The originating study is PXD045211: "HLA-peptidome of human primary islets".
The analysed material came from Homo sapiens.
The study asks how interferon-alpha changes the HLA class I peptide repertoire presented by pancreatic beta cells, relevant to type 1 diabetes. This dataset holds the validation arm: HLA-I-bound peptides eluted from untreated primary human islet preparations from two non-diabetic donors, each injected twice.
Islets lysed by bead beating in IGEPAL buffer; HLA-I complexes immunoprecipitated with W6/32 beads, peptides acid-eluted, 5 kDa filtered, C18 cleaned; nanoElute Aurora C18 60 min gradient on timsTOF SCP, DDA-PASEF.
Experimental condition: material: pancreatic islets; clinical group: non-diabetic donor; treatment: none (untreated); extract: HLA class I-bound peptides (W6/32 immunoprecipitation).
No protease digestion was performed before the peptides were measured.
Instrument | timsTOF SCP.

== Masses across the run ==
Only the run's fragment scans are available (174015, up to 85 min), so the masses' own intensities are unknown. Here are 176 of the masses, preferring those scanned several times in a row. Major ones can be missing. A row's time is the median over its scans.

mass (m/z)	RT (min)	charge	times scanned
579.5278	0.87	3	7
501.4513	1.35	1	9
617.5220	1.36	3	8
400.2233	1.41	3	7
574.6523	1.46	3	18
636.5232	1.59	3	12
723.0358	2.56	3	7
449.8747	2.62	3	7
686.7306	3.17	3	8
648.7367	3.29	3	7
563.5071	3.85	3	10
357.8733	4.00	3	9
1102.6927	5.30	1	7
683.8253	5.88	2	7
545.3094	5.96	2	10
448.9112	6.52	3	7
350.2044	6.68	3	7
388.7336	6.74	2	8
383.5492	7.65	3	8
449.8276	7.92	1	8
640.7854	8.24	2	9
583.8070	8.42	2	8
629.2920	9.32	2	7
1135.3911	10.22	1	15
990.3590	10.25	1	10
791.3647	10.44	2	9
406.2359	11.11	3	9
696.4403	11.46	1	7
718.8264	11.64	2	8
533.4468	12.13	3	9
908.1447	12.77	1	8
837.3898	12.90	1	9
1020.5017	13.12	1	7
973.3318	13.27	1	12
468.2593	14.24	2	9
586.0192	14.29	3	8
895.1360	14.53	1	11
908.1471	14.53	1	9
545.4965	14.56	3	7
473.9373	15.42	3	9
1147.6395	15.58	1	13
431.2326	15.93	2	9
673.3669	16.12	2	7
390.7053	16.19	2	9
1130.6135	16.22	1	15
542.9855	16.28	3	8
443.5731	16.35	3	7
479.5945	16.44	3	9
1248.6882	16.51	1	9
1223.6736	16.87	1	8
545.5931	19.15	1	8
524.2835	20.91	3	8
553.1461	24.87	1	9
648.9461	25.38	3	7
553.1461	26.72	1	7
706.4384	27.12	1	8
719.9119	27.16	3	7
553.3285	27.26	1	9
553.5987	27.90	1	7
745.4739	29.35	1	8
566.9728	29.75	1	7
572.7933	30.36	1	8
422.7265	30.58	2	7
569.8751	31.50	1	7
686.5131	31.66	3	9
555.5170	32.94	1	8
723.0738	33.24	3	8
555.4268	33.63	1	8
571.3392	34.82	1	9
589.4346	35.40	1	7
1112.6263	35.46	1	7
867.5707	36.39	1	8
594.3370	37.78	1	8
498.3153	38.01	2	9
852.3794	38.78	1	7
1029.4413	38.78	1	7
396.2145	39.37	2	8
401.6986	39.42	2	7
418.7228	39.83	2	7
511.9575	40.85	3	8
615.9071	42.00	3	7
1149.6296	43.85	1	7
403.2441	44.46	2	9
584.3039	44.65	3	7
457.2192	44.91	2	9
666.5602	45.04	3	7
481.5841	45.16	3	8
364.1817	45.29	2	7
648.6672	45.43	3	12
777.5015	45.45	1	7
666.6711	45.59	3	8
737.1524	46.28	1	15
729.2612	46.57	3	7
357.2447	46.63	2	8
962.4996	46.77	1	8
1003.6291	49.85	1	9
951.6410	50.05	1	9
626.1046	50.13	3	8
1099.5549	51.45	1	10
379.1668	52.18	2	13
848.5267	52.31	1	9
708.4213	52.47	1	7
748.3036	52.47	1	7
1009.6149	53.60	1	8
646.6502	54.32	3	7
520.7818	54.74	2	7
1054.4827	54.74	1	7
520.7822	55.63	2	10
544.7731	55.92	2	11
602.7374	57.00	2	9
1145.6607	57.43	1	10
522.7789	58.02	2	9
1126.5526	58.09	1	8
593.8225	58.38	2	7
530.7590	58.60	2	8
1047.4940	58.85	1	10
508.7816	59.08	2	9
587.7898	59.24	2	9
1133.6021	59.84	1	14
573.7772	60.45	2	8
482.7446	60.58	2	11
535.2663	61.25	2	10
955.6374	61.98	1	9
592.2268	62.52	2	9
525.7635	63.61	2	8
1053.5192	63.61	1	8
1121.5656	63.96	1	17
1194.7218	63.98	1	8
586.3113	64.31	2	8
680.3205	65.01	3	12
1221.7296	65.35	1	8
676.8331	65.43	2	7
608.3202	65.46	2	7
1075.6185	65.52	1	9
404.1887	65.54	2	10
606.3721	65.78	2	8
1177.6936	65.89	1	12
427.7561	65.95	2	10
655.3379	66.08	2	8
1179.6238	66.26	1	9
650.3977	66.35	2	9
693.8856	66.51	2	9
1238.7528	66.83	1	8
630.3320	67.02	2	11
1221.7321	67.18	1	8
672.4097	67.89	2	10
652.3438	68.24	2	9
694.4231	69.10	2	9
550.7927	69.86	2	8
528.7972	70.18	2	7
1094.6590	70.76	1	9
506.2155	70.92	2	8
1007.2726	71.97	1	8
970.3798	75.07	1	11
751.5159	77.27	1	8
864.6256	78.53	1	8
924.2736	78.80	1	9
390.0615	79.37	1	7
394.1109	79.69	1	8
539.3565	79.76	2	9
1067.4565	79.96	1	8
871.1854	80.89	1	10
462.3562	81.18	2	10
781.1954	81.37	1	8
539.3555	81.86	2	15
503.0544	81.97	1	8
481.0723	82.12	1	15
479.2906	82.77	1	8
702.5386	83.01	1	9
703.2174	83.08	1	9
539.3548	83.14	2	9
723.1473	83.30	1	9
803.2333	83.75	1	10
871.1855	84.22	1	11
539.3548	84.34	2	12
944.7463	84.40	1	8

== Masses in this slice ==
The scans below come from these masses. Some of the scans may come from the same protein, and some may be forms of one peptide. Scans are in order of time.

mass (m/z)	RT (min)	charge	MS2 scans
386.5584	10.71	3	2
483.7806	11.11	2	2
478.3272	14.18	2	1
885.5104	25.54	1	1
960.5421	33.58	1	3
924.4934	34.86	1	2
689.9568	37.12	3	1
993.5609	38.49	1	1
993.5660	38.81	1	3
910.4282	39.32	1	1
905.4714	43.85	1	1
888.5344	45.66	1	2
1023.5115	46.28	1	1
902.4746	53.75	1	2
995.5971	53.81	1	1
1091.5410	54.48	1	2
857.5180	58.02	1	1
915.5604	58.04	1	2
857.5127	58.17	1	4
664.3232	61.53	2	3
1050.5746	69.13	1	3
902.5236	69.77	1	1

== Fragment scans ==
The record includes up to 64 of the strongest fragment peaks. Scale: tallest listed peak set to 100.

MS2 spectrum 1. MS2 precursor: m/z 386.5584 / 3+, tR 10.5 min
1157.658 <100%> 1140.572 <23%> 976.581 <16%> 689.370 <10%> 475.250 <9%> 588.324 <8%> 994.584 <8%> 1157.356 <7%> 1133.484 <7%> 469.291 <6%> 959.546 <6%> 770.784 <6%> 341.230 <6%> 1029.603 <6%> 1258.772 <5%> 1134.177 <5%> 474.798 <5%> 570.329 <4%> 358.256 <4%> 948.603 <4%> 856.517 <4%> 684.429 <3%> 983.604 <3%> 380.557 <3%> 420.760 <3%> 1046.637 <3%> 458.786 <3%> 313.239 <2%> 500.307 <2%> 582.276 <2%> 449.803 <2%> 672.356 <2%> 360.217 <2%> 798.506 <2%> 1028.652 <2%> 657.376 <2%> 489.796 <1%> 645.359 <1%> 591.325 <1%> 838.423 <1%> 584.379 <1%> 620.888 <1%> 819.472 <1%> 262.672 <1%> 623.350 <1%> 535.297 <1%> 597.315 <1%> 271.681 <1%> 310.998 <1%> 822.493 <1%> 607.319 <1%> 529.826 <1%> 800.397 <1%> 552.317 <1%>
First choice: RLAQTLRHY (confidence 99%)
Identified fragments: {"475.250": "y3", "588.324": "y4", "689.370": "y5", "341.230": "b3", "469.291": "b4", "570.329": "b5", "976.581": "b8", "672.356": "y5-NH3", "800.397": "y6-NH3", "552.317": "b5-H2O", "822.493": "b7-NH3", "959.546": "b8-NH3", "313.239": "a3", "380.557": "precursor-H2O³⁺", "1157.658": "precursor"}

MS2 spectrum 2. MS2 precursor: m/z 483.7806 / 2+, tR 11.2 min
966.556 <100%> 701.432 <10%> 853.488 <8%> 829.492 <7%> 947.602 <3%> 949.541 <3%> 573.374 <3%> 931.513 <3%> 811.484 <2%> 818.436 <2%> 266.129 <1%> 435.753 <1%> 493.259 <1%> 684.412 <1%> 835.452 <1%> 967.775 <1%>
First choice: HQQVVSRI (confidence 95%)
Identified fragments: {"573.374": "y5", "701.432": "y6", "829.492": "y7", "266.129": "b2", "493.259": "b4", "835.452": "b7", "684.412": "y6-NH3", "811.484": "y7-H2O", "818.436": "b7-NH3", "966.556": "precursor"}

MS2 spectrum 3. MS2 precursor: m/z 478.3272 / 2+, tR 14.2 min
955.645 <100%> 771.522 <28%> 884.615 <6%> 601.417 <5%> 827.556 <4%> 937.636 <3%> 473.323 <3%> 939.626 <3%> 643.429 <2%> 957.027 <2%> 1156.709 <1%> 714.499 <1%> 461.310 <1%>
First choice: AIGLKLRGK (confidence 98%)
Identified fragments: {"473.323": "y4", "601.417": "y5", "714.499": "y6", "771.522": "y7", "884.615": "y8", "955.645": "precursor"}

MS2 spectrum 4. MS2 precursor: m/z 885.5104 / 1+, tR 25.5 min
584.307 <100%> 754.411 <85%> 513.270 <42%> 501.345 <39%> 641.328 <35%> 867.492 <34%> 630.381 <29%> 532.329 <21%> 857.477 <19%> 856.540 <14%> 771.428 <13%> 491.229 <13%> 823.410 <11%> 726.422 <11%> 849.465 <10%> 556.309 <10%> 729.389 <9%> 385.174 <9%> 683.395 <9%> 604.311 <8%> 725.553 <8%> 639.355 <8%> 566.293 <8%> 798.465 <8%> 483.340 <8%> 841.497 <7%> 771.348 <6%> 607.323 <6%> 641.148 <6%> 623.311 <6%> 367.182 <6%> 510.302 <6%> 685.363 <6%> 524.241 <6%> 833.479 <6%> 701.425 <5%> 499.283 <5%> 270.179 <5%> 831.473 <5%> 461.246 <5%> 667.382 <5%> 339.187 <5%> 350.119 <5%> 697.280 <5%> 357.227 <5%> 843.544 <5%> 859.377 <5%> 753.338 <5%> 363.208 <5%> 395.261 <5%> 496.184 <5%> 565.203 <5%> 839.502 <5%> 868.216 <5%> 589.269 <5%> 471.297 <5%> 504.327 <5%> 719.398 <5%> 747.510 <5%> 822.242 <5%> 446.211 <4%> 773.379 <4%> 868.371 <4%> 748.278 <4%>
First choice: SPAEKAGLL (confidence 99%)
Identified fragments: {"501.345": "y5", "630.381": "y6", "701.425": "y7", "798.465": "y8", "385.174": "b4", "513.270": "b5", "584.307": "b6", "641.328": "b7", "754.411": "b8", "566.293": "b6-H2O", "623.311": "b7-H2O", "556.309": "a6", "726.422": "a8", "867.492": "precursor-H2O"}

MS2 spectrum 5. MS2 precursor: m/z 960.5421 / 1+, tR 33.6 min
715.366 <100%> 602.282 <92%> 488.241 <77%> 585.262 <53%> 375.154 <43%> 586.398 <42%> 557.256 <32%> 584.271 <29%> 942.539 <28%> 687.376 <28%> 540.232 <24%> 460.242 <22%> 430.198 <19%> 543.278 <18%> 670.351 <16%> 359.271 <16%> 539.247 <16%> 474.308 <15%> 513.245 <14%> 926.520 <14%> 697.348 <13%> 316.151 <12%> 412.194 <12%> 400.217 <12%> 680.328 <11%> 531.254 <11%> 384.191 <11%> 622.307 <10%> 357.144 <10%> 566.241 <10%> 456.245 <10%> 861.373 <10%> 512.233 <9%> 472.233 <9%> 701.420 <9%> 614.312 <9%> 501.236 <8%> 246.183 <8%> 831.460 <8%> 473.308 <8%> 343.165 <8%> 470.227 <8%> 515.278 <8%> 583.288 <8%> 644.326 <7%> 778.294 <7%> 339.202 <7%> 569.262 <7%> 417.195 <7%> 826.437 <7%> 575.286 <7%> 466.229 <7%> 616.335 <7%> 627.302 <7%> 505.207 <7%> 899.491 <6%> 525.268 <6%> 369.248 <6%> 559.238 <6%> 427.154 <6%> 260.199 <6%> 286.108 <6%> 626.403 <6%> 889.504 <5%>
First choice: ATSDLNIKV (confidence 99%)
Identified fragments: {"246.183": "y2", "359.271": "y3", "473.308": "y4", "586.398": "y5", "701.420": "y6", "889.504": "y8", "375.154": "b4", "488.241": "b5", "602.282": "b6", "715.366": "b7", "357.144": "b4-H2O", "470.227": "b5-H2O", "584.271": "b6-H2O", "585.262": "b6-NH3", "697.348": "b7-H2O", "826.437": "b8-NH3", "460.242": "a5", "687.376": "a7", "942.539": "precursor-H2O", "316.151": "int. SDL", "343.165": "int. DLN", "417.195": "int. TSDL", "430.198": "int. SDLN", "456.245": "int. DLNI"}

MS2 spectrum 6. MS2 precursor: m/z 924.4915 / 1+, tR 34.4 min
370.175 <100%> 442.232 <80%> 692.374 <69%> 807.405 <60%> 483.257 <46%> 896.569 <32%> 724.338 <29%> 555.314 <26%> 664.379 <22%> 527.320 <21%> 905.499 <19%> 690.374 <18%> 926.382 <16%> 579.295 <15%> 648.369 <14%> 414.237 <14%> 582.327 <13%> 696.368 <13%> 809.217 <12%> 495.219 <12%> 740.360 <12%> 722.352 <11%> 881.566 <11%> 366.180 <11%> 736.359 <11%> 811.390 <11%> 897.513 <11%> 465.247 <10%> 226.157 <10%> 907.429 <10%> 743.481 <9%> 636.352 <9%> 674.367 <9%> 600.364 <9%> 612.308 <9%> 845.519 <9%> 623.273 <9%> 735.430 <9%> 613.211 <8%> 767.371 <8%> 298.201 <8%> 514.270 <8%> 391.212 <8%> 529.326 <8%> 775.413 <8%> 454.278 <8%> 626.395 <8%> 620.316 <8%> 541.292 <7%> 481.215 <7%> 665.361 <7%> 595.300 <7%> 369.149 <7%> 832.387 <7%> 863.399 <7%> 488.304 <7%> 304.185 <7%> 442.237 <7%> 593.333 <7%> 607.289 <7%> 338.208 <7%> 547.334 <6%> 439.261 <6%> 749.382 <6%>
First choice: LAQEIHDV (confidence 99%)
Identified fragments: {"370.175": "y3", "483.257": "y4", "612.308": "y5", "740.360": "y6", "811.390": "y7", "442.232": "b4", "555.314": "b5", "692.374": "b6", "807.405": "b7", "465.247": "y4-H2O", "722.352": "y6-H2O", "674.367": "b6-H2O", "414.237": "a4", "527.320": "a5", "664.379": "a6", "366.180": "int. IHD", "495.219": "int. EIHD"}

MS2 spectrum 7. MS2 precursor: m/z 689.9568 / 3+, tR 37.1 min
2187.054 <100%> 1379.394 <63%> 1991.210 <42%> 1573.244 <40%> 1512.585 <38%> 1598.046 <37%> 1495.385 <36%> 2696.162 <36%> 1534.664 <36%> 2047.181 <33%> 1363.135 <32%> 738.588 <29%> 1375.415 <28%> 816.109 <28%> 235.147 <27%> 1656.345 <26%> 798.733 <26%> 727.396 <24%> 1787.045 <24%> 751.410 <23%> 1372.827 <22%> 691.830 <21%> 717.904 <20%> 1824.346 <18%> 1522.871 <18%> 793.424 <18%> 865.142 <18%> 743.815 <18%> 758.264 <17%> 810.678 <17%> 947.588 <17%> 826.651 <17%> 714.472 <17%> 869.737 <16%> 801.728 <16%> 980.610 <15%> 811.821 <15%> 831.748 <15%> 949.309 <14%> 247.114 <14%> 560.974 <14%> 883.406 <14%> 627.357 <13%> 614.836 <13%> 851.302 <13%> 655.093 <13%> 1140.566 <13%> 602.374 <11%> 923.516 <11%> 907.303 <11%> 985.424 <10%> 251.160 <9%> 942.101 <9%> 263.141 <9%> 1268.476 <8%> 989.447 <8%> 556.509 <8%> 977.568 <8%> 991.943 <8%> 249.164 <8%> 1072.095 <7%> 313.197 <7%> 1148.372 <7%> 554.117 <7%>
First choice: unknown

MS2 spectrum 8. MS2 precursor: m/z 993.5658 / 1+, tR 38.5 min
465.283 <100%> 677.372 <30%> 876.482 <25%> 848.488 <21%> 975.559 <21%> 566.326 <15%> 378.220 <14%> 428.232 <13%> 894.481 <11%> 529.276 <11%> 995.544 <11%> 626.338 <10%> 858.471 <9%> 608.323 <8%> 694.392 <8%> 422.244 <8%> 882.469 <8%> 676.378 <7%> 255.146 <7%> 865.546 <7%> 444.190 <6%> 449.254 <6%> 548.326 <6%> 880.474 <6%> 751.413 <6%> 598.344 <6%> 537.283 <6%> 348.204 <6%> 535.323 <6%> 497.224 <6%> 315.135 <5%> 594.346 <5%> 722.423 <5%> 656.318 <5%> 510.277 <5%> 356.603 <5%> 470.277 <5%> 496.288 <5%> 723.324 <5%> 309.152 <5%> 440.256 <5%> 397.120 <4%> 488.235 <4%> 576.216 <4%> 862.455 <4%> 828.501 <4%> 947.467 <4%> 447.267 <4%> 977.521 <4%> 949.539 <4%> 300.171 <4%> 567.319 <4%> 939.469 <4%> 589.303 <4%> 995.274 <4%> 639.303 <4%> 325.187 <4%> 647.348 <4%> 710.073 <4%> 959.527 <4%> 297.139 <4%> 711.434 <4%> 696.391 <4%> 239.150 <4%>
First choice: LWQTPLHV (confidence 99%)
Identified fragments: {"255.146": "y2", "465.283": "y4", "566.326": "y5", "694.392": "y6", "880.474": "y7", "300.171": "b2", "428.232": "b3", "529.276": "b4", "626.338": "b5", "876.482": "b7", "447.267": "y4-H2O", "548.326": "y5-H2O", "676.378": "y6-H2O", "677.372": "y6-NH3", "862.455": "y7-H2O", "608.323": "b5-H2O", "858.471": "b7-H2O", "598.344": "a5", "848.488": "a7", "975.559": "precursor-H2O", "348.204": "int. PLH", "440.256": "int. QTPL", "449.254": "int. TPLH"}

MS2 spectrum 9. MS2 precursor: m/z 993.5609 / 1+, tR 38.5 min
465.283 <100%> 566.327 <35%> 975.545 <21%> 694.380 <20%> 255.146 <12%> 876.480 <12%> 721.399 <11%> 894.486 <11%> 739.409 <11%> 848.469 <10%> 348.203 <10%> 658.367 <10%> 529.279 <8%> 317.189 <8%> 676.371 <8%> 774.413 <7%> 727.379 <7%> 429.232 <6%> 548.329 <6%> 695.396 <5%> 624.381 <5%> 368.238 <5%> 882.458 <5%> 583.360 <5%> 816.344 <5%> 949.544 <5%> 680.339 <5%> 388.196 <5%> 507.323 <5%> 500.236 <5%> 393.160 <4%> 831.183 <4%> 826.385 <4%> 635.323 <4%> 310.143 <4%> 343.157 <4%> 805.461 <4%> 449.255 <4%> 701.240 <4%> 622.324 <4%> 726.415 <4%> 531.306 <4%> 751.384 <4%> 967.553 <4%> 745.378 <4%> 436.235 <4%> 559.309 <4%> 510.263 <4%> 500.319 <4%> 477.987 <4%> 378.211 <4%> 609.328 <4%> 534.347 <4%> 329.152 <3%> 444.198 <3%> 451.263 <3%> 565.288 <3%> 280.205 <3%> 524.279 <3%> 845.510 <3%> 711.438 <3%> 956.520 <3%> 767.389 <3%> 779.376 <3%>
Same precursor as scan 8 and at about the same time. Recurring here: that scan's b4, b7, y2, y4, y5 and y6.
First choice: LWQTPLHV (confidence 99%)
Identified fragments: {"255.146": "y2", "368.238": "y3", "465.283": "y4", "566.327": "y5", "694.380": "y6", "529.279": "b4", "739.409": "b6", "876.480": "b7", "548.329": "y5-H2O", "676.371": "y6-H2O", "721.399": "b6-H2O", "848.469": "a7", "975.545": "precursor-H2O", "348.203": "int. PLH", "449.255": "int. TPLH"}

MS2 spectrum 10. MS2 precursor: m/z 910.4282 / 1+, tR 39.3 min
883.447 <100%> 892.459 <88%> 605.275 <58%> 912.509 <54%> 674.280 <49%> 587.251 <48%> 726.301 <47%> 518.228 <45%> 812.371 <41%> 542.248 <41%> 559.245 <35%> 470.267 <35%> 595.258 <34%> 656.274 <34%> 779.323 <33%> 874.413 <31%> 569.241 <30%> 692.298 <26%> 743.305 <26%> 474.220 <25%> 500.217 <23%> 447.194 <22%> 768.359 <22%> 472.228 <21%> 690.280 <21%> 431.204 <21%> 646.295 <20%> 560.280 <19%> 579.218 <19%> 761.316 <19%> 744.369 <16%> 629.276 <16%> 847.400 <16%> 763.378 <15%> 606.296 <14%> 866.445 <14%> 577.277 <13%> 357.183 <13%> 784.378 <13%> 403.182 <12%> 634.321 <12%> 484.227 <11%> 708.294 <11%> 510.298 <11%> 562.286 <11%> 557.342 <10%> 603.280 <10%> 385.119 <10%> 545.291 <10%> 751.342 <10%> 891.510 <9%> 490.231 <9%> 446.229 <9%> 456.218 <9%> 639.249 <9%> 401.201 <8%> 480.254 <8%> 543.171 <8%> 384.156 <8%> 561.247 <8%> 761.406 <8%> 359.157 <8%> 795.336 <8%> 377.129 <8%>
First choice: ALMDSSSSL (confidence 99%)
Identified fragments: {"595.258": "y6", "726.301": "y7", "431.204": "b4", "518.228": "b5", "605.275": "b6", "692.298": "b7", "779.323": "b8", "708.294": "y7-H2O", "500.217": "b5-H2O", "587.251": "b6-H2O", "674.280": "b7-H2O", "761.316": "b8-H2O", "490.231": "a5", "751.342": "a8", "377.129": "int. DSSS", "447.194": "int. LMDS"}

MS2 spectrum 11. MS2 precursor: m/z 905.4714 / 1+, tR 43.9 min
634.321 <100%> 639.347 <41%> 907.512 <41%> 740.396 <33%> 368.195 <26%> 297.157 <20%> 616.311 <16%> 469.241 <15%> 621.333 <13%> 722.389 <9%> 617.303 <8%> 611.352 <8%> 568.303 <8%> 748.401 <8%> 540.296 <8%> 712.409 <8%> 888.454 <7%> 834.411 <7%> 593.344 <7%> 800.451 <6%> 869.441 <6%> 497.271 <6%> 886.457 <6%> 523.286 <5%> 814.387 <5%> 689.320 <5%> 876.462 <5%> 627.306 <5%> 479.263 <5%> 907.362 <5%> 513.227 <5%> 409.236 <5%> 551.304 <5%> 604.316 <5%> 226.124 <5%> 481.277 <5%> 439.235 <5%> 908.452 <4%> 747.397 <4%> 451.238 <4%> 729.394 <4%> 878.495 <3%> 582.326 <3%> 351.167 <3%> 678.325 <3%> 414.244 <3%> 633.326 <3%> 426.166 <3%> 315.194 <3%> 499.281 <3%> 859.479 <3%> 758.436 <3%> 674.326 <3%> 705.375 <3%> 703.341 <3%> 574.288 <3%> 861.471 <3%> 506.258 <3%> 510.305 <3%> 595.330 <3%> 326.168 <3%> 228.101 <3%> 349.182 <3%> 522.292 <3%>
First choice: ASLPQAATF (confidence 99%)
Identified fragments: {"634.321": "y6", "747.397": "y7", "834.411": "y8", "497.271": "b5", "568.303": "b6", "639.347": "b7", "740.396": "b8", "616.311": "y6-H2O", "617.303": "y6-NH3", "729.394": "y7-H2O", "479.263": "b5-H2O", "621.333": "b7-H2O", "722.389": "b8-H2O", "611.352": "a7", "888.454": "precursor-NH3", "297.157": "int. PQA", "368.195": "int. PQAA", "469.241": "int. PQAAT"}

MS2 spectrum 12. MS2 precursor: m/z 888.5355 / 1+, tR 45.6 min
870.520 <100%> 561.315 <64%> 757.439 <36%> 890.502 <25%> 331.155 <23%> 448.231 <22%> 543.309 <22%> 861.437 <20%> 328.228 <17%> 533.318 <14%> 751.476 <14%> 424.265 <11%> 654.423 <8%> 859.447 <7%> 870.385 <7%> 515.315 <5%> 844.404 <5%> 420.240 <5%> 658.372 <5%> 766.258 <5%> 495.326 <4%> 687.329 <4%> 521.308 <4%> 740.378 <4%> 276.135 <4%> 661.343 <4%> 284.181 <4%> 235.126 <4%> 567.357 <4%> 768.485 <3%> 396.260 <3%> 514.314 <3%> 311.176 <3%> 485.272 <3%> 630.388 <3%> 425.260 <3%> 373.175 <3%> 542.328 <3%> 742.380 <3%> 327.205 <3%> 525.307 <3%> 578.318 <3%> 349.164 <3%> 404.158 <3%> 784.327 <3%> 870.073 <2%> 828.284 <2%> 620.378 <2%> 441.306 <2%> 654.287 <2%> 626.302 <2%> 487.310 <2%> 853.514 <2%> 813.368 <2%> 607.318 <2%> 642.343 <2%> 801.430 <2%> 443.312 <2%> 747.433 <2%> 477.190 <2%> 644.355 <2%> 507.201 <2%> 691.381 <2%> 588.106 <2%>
First choice: HPNVLPVL (confidence 99%)
Identified fragments: {"328.228": "y3", "441.306": "y4", "654.423": "y6", "751.476": "y7", "235.126": "b2", "349.164": "b3", "448.231": "b4", "561.315": "b5", "658.372": "b6", "757.439": "b7", "543.309": "b5-H2O", "420.240": "a4", "533.318": "a5", "870.520": "precursor-H2O", "311.176": "int. PNV", "327.205": "int. NVL", "424.265": "int. PNVL", "521.308": "int. PNVLP", "620.378": "int. PNVLPV"}

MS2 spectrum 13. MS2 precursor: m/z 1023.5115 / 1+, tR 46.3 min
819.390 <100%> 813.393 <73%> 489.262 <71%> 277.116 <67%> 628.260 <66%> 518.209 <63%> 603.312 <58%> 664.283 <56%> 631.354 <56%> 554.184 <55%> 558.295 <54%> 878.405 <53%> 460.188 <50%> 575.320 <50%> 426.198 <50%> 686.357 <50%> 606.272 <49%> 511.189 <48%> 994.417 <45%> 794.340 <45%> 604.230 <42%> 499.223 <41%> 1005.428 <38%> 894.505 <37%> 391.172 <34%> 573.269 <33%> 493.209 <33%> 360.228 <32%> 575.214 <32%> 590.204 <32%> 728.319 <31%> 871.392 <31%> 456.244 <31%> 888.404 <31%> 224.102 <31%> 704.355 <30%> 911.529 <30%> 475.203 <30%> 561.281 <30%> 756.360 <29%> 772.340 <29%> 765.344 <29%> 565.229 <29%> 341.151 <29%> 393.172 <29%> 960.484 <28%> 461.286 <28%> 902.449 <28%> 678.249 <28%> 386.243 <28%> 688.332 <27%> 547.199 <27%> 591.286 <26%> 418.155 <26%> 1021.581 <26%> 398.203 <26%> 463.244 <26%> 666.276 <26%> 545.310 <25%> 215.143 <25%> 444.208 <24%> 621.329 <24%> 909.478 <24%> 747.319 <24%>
First choice: VLFENTDSV (confidence 99%)
Identified fragments: {"664.283": "y6", "360.228": "b3", "489.262": "b4", "603.312": "b5", "704.355": "b6", "819.390": "b7", "518.209": "y5-NH3", "794.340": "y7-NH3", "686.357": "b6-H2O", "888.404": "b8-H2O", "575.320": "a5", "418.155": "int. NTDS"}

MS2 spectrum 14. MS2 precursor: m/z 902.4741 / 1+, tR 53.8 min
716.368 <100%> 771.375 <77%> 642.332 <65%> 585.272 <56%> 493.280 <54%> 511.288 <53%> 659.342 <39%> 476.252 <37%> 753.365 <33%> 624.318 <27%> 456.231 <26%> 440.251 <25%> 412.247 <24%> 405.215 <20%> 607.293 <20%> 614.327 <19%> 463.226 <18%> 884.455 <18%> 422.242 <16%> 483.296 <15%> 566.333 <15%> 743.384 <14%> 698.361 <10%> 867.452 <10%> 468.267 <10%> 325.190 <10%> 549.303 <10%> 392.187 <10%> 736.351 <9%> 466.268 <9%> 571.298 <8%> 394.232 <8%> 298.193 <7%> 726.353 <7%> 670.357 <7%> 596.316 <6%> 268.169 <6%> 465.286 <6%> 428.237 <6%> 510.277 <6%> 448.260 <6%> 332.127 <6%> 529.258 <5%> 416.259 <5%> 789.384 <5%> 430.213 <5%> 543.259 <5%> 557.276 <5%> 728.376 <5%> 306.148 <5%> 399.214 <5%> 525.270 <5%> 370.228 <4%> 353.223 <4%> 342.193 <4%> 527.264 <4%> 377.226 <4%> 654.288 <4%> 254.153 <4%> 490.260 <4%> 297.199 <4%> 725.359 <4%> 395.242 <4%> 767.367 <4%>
First choice: SVGPVAMEL (confidence 98%)
Identified fragments: {"392.187": "y3", "463.226": "y4", "659.342": "y6", "716.368": "y7", "440.251": "b5", "511.288": "b6", "642.332": "b7", "771.375": "b8", "698.361": "y7-H2O", "422.242": "b5-H2O", "493.280": "b6-H2O", "624.318": "b7-H2O", "753.365": "b8-H2O", "483.296": "a6", "614.327": "a7", "743.384": "a8", "884.455": "precursor-H2O", "254.153": "int. VGP", "268.169": "int. PVA", "325.190": "int. GPVA", "332.127": "int. AME", "353.223": "int. VGPV", "399.214": "int. PVAM"}

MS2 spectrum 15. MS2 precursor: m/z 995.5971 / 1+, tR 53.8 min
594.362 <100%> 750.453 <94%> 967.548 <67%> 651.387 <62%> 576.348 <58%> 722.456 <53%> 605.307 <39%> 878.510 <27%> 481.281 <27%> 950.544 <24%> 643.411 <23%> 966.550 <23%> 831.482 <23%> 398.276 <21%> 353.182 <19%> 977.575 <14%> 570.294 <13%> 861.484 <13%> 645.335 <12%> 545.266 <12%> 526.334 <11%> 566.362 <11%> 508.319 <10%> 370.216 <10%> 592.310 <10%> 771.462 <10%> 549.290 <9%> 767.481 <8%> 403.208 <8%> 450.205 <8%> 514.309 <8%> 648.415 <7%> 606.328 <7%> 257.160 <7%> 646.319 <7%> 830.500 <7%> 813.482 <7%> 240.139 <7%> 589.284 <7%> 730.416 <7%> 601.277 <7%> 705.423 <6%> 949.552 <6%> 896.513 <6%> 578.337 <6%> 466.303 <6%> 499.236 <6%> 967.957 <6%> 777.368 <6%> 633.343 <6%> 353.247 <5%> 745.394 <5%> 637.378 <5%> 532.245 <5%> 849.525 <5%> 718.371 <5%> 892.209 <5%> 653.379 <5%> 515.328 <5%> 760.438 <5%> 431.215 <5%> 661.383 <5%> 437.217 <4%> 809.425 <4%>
First choice: (pyro)-QLQKLGVQV (confidence 99%)
Identified fragments: {"515.328": "y5", "643.411": "y6", "771.462": "y7", "353.182": "b3", "481.281": "b4", "594.362": "b5", "651.387": "b6", "750.453": "b7", "878.510": "b8", "576.348": "b5-H2O", "861.484": "b8-NH3", "566.362": "a5", "722.456": "a7", "977.575": "precursor-H2O", "257.160": "int. QK", "398.276": "int. KLGV"}

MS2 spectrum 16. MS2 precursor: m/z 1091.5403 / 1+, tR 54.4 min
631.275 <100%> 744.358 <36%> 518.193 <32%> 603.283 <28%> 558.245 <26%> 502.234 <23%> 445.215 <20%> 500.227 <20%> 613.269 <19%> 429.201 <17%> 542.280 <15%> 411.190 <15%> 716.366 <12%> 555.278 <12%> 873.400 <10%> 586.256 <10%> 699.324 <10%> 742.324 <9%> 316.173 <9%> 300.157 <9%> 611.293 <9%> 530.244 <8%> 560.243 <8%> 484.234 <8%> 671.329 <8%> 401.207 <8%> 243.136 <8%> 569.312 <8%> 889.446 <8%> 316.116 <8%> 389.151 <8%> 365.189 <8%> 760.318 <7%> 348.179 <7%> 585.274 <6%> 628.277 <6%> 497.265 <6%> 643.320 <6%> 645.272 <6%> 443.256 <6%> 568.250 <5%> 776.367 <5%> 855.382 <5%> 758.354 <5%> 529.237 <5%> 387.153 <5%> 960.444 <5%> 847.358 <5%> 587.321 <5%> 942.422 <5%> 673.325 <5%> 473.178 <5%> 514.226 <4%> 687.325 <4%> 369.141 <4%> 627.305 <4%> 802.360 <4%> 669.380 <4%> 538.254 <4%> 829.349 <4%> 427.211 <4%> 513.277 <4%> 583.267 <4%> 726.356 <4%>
First choice: AMIEGEIESL (confidence 99%)
Identified fragments: {"348.179": "y3", "776.367": "y7", "889.446": "y8", "316.173": "b3", "445.215": "b4", "502.234": "b5", "631.275": "b6", "744.358": "b7", "873.400": "b8", "960.444": "b9", "443.256": "y4-H2O", "758.354": "y7-H2O", "484.234": "b5-H2O", "613.269": "b6-H2O", "726.356": "b7-H2O", "855.382": "b8-H2O", "942.422": "b9-H2O", "603.283": "a6", "716.366": "a7", "300.157": "int. IEG", "316.116": "int. EGE", "429.201": "int. IEGE"}

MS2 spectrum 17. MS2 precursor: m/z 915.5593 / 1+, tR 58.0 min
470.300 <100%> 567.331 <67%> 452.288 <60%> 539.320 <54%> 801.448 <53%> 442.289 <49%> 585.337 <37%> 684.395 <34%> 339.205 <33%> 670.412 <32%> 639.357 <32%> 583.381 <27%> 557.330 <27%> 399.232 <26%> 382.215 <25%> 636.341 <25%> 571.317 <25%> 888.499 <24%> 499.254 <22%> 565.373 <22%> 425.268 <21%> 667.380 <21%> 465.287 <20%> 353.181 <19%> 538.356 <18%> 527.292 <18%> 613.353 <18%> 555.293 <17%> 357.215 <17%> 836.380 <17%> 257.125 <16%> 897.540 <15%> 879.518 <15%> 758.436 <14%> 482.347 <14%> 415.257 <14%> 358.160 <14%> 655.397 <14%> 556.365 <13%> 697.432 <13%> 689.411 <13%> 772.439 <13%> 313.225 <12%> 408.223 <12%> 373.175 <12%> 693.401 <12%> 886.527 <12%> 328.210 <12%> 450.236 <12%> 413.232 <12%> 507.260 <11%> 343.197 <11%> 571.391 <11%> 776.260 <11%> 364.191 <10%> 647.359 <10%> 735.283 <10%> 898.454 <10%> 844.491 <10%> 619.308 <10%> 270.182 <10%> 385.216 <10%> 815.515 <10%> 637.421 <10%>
First choice: ALTALISQV (confidence 95%)
Identified fragments: {"844.491": "y8", "357.215": "b4", "470.300": "b5", "583.381": "b6", "670.412": "b7", "613.353": "y6-NH3", "339.205": "b4-H2O", "452.288": "b5-H2O", "565.373": "b6-H2O", "897.540": "precursor-H2O"}

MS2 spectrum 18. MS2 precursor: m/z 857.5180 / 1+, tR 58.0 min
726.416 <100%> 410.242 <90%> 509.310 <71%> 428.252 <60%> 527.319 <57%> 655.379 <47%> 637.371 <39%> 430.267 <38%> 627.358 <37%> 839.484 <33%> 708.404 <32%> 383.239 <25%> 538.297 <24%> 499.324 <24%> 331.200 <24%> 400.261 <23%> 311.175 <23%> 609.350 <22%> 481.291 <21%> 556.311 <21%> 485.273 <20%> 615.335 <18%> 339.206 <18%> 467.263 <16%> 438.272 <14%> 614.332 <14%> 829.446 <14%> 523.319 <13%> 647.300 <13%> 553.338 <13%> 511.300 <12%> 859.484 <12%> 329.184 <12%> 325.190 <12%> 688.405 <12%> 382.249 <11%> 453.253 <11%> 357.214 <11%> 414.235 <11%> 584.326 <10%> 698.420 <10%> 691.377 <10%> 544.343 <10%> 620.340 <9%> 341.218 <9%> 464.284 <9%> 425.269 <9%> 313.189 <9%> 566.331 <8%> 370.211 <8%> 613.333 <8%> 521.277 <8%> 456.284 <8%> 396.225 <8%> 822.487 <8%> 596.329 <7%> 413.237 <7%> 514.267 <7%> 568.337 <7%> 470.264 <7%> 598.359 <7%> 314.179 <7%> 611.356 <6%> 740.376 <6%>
First choice: GLASVVQAL (confidence 99%)
Identified fragments: {"331.200": "y3", "430.267": "y4", "329.184": "b4", "428.252": "b5", "527.319": "b6", "655.379": "b7", "726.416": "b8", "313.189": "y3-H2O", "413.237": "y4-NH3", "598.359": "y6-H2O", "311.175": "b4-H2O", "410.242": "b5-H2O", "509.310": "b6-H2O", "637.371": "b7-H2O", "708.404": "b8-H2O", "400.261": "a5", "499.324": "a6", "698.420": "a8", "357.214": "int. ASVV", "414.235": "int. SVVQ"}

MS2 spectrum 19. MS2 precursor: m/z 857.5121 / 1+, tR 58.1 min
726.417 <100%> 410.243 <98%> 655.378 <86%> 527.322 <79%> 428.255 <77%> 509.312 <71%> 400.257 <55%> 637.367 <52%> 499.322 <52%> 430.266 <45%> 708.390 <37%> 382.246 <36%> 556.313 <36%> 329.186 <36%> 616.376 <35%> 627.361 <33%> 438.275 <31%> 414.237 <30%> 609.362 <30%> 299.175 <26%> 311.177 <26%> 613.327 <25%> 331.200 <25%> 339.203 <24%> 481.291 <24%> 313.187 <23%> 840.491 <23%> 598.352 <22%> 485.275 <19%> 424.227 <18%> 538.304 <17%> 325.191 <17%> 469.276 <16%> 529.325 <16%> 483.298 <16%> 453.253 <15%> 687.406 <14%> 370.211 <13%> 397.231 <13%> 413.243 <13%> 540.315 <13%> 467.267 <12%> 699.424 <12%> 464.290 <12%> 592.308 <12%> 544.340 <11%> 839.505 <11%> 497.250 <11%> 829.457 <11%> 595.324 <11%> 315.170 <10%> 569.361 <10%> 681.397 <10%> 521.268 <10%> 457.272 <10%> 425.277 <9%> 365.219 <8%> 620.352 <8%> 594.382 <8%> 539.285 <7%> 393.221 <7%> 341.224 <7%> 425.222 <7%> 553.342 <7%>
Same precursor as scan 18 and at about the same time. Recurring here: that scan's b4, b5, b6, b7, b8, y3 and y4.
First choice: GLASVVQAL (confidence 99%)
Identified fragments: {"331.200": "y3", "430.266": "y4", "529.325": "y5", "616.376": "y6", "687.406": "y7", "329.186": "b4", "428.255": "b5", "527.322": "b6", "655.378": "b7", "726.417": "b8", "313.187": "y3-H2O", "413.243": "y4-NH3", "598.352": "y6-H2O", "311.177": "b4-H2O", "410.243": "b5-H2O", "509.312": "b6-H2O", "637.367": "b7-H2O", "708.390": "b8-H2O", "400.257": "a5", "499.322": "a6", "839.505": "precursor-H2O", "840.491": "precursor-NH3", "299.175": "int. VQA", "414.237": "int. SVVQ"}

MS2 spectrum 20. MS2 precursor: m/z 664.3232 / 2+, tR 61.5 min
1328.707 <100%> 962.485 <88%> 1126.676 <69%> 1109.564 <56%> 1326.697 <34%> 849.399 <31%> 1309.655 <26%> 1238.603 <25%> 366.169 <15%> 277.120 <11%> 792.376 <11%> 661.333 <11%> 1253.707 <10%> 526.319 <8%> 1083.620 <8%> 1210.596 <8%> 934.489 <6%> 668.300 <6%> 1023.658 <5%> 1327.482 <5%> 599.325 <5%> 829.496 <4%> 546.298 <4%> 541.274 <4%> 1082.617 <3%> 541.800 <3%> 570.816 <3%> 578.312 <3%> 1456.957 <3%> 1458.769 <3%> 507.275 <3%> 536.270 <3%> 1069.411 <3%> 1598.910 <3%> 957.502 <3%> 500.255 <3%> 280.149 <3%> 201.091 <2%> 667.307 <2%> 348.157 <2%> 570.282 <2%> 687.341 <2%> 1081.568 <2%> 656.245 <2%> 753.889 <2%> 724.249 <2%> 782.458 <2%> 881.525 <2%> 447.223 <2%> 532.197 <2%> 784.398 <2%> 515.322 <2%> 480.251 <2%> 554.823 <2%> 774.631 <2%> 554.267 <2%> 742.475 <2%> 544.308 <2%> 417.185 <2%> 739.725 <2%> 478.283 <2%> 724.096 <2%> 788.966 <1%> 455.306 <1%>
First choice: RLFEDMGLFEA (confidence 99%)
Identified fragments: {"366.169": "y3", "536.270": "y5", "667.307": "y6", "546.298": "b4", "661.333": "b5", "792.376": "b6", "849.399": "b7", "962.485": "b8", "1109.564": "b9", "1238.603": "b10", "201.091": "y2-H2O", "348.157": "y3-H2O", "934.489": "a8", "1081.568": "a9", "1210.596": "a10", "417.185": "int. DMGL", "447.223": "int. GLFE"}

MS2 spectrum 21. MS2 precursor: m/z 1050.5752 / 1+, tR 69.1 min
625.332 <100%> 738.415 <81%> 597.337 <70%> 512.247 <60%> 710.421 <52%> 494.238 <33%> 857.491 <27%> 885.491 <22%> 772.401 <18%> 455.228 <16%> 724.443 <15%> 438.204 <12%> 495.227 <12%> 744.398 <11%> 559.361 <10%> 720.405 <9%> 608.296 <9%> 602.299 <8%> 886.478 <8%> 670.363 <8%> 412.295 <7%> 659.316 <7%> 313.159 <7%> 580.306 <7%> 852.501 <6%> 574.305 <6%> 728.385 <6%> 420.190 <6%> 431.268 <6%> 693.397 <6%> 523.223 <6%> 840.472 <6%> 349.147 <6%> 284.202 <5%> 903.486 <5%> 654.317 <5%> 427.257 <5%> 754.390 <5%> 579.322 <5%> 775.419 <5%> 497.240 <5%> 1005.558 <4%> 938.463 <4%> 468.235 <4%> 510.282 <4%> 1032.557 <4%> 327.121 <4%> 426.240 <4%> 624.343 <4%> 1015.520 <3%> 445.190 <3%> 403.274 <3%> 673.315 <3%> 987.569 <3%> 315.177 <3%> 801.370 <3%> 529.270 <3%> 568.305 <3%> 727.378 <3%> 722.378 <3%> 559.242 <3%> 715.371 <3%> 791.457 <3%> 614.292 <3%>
First choice: (pyro)-QSQKGLLFF (confidence 99%)
Identified fragments: {"313.159": "y2", "426.240": "y3", "724.443": "y6", "852.501": "y7", "455.228": "b4", "512.247": "b5", "625.332": "b6", "738.415": "b7", "885.491": "b8", "438.204": "b4-NH3", "494.238": "b5-H2O", "495.227": "b5-NH3", "608.296": "b6-NH3", "720.405": "b7-H2O", "597.337": "a6", "710.421": "a7", "857.491": "a8", "1032.557": "precursor-H2O", "284.202": "int. GLL", "412.295": "int. KGLL", "431.268": "int. GLLF"}

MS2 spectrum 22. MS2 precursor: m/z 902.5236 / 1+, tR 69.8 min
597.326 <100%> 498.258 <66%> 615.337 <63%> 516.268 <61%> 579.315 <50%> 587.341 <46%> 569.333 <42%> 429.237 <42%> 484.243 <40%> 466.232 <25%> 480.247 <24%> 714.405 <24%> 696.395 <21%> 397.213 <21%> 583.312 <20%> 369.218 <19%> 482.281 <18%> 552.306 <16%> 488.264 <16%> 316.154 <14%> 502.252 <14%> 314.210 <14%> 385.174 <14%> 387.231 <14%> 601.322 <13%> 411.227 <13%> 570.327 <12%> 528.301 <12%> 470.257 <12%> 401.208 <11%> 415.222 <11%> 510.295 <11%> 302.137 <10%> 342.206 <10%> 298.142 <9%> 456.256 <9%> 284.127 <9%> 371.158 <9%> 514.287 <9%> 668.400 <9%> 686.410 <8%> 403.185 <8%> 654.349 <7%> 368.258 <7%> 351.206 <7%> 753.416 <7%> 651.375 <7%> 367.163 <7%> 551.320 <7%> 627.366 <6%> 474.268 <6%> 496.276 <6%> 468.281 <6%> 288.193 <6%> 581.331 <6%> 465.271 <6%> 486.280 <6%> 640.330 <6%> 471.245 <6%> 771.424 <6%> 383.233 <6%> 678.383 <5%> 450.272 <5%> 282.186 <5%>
First choice: SLLDSVVGL (confidence 99%)
Identified fragments: {"288.193": "y3", "314.210": "b3", "429.237": "b4", "516.268": "b5", "615.337": "b6", "714.405": "b7", "771.424": "b8", "411.227": "b4-H2O", "498.258": "b5-H2O", "597.326": "b6-H2O", "696.395": "b7-H2O", "753.416": "b8-H2O", "587.341": "a6", "686.410": "a7", "284.127": "int. DSV-H2O", "298.142": "int. LDS-H2O", "302.137": "int. DSV", "316.154": "int. LDS", "342.206": "int. LLD", "401.208": "int. DSVV", "415.222": "int. LDSV"}

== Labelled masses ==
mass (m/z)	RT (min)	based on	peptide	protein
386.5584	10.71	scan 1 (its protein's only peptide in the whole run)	RLAQTLRHY	SNX17 (rests on one peptide)
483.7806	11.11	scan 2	HQQVVSRI	NHERF1
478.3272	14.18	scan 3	AIGLKLRGK	EDF1
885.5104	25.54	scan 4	SPAEKAGLL	NHERF1
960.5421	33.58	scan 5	ATSDLNIKV	SGCB
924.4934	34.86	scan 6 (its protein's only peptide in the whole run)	LAQEIHDV	CEP170B (rests on one peptide)
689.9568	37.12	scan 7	unassigned	-
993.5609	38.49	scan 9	LWQTPLHV	ANKRD52
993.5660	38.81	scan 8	LWQTPLHV	ANKRD52
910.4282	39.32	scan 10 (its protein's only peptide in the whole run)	ALMDSSSSL	TMEM67 (rests on one peptide)
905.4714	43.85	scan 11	ASLPQAATF	GSE1
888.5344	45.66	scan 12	HPNVLPVL	IRAK2 (or a close relative)
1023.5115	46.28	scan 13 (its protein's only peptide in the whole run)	VLFENTDSV	RBM34 (rests on one peptide)
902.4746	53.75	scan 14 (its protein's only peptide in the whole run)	SVGPVAMEL	SLC49A3 (rests on one peptide)
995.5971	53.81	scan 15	(pyro)-QLQKLGVQV	NHERF1
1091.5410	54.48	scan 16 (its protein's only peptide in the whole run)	AMIEGEIESL	USP25 (rests on one peptide)
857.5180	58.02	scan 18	GLASVVQAL	ANKRD52
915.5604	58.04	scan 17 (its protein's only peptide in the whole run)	ALTALISQV	COPS7B (rests on one peptide)
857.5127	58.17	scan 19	GLASVVQAL	ANKRD52
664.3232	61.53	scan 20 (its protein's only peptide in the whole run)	RLFEDMGLFEA	PDE3A (rests on one peptide)
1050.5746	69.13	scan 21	(pyro)-QSQKGLLFF	VIRMA
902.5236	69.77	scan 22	SLLDSVVGL	VIRMA

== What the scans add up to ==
- Scans 2, 4 and 15: 3 peptides of Na(+)/H(+) exchange regulatory cofactor NHE-RF1 (NHERF1, O14745). These scans cover residues 46-54, 72-79 and 98-106 of its 358 residues.
- Scans 8, 9, 18 and 19: 2 peptides of Serine/threonine-protein phosphatase 6 regulatory ankyrin repeat subunit C (ANKRD52, Q8NB46). These scans cover residues 106-113 and 972-980 of its 1076 residues.
- Scans 21 and 22: 2 peptides of Protein virilizer homolog (VIRMA, Q69YN4). These scans cover residues 713-721 and 1472-1480 of its 1812 residues.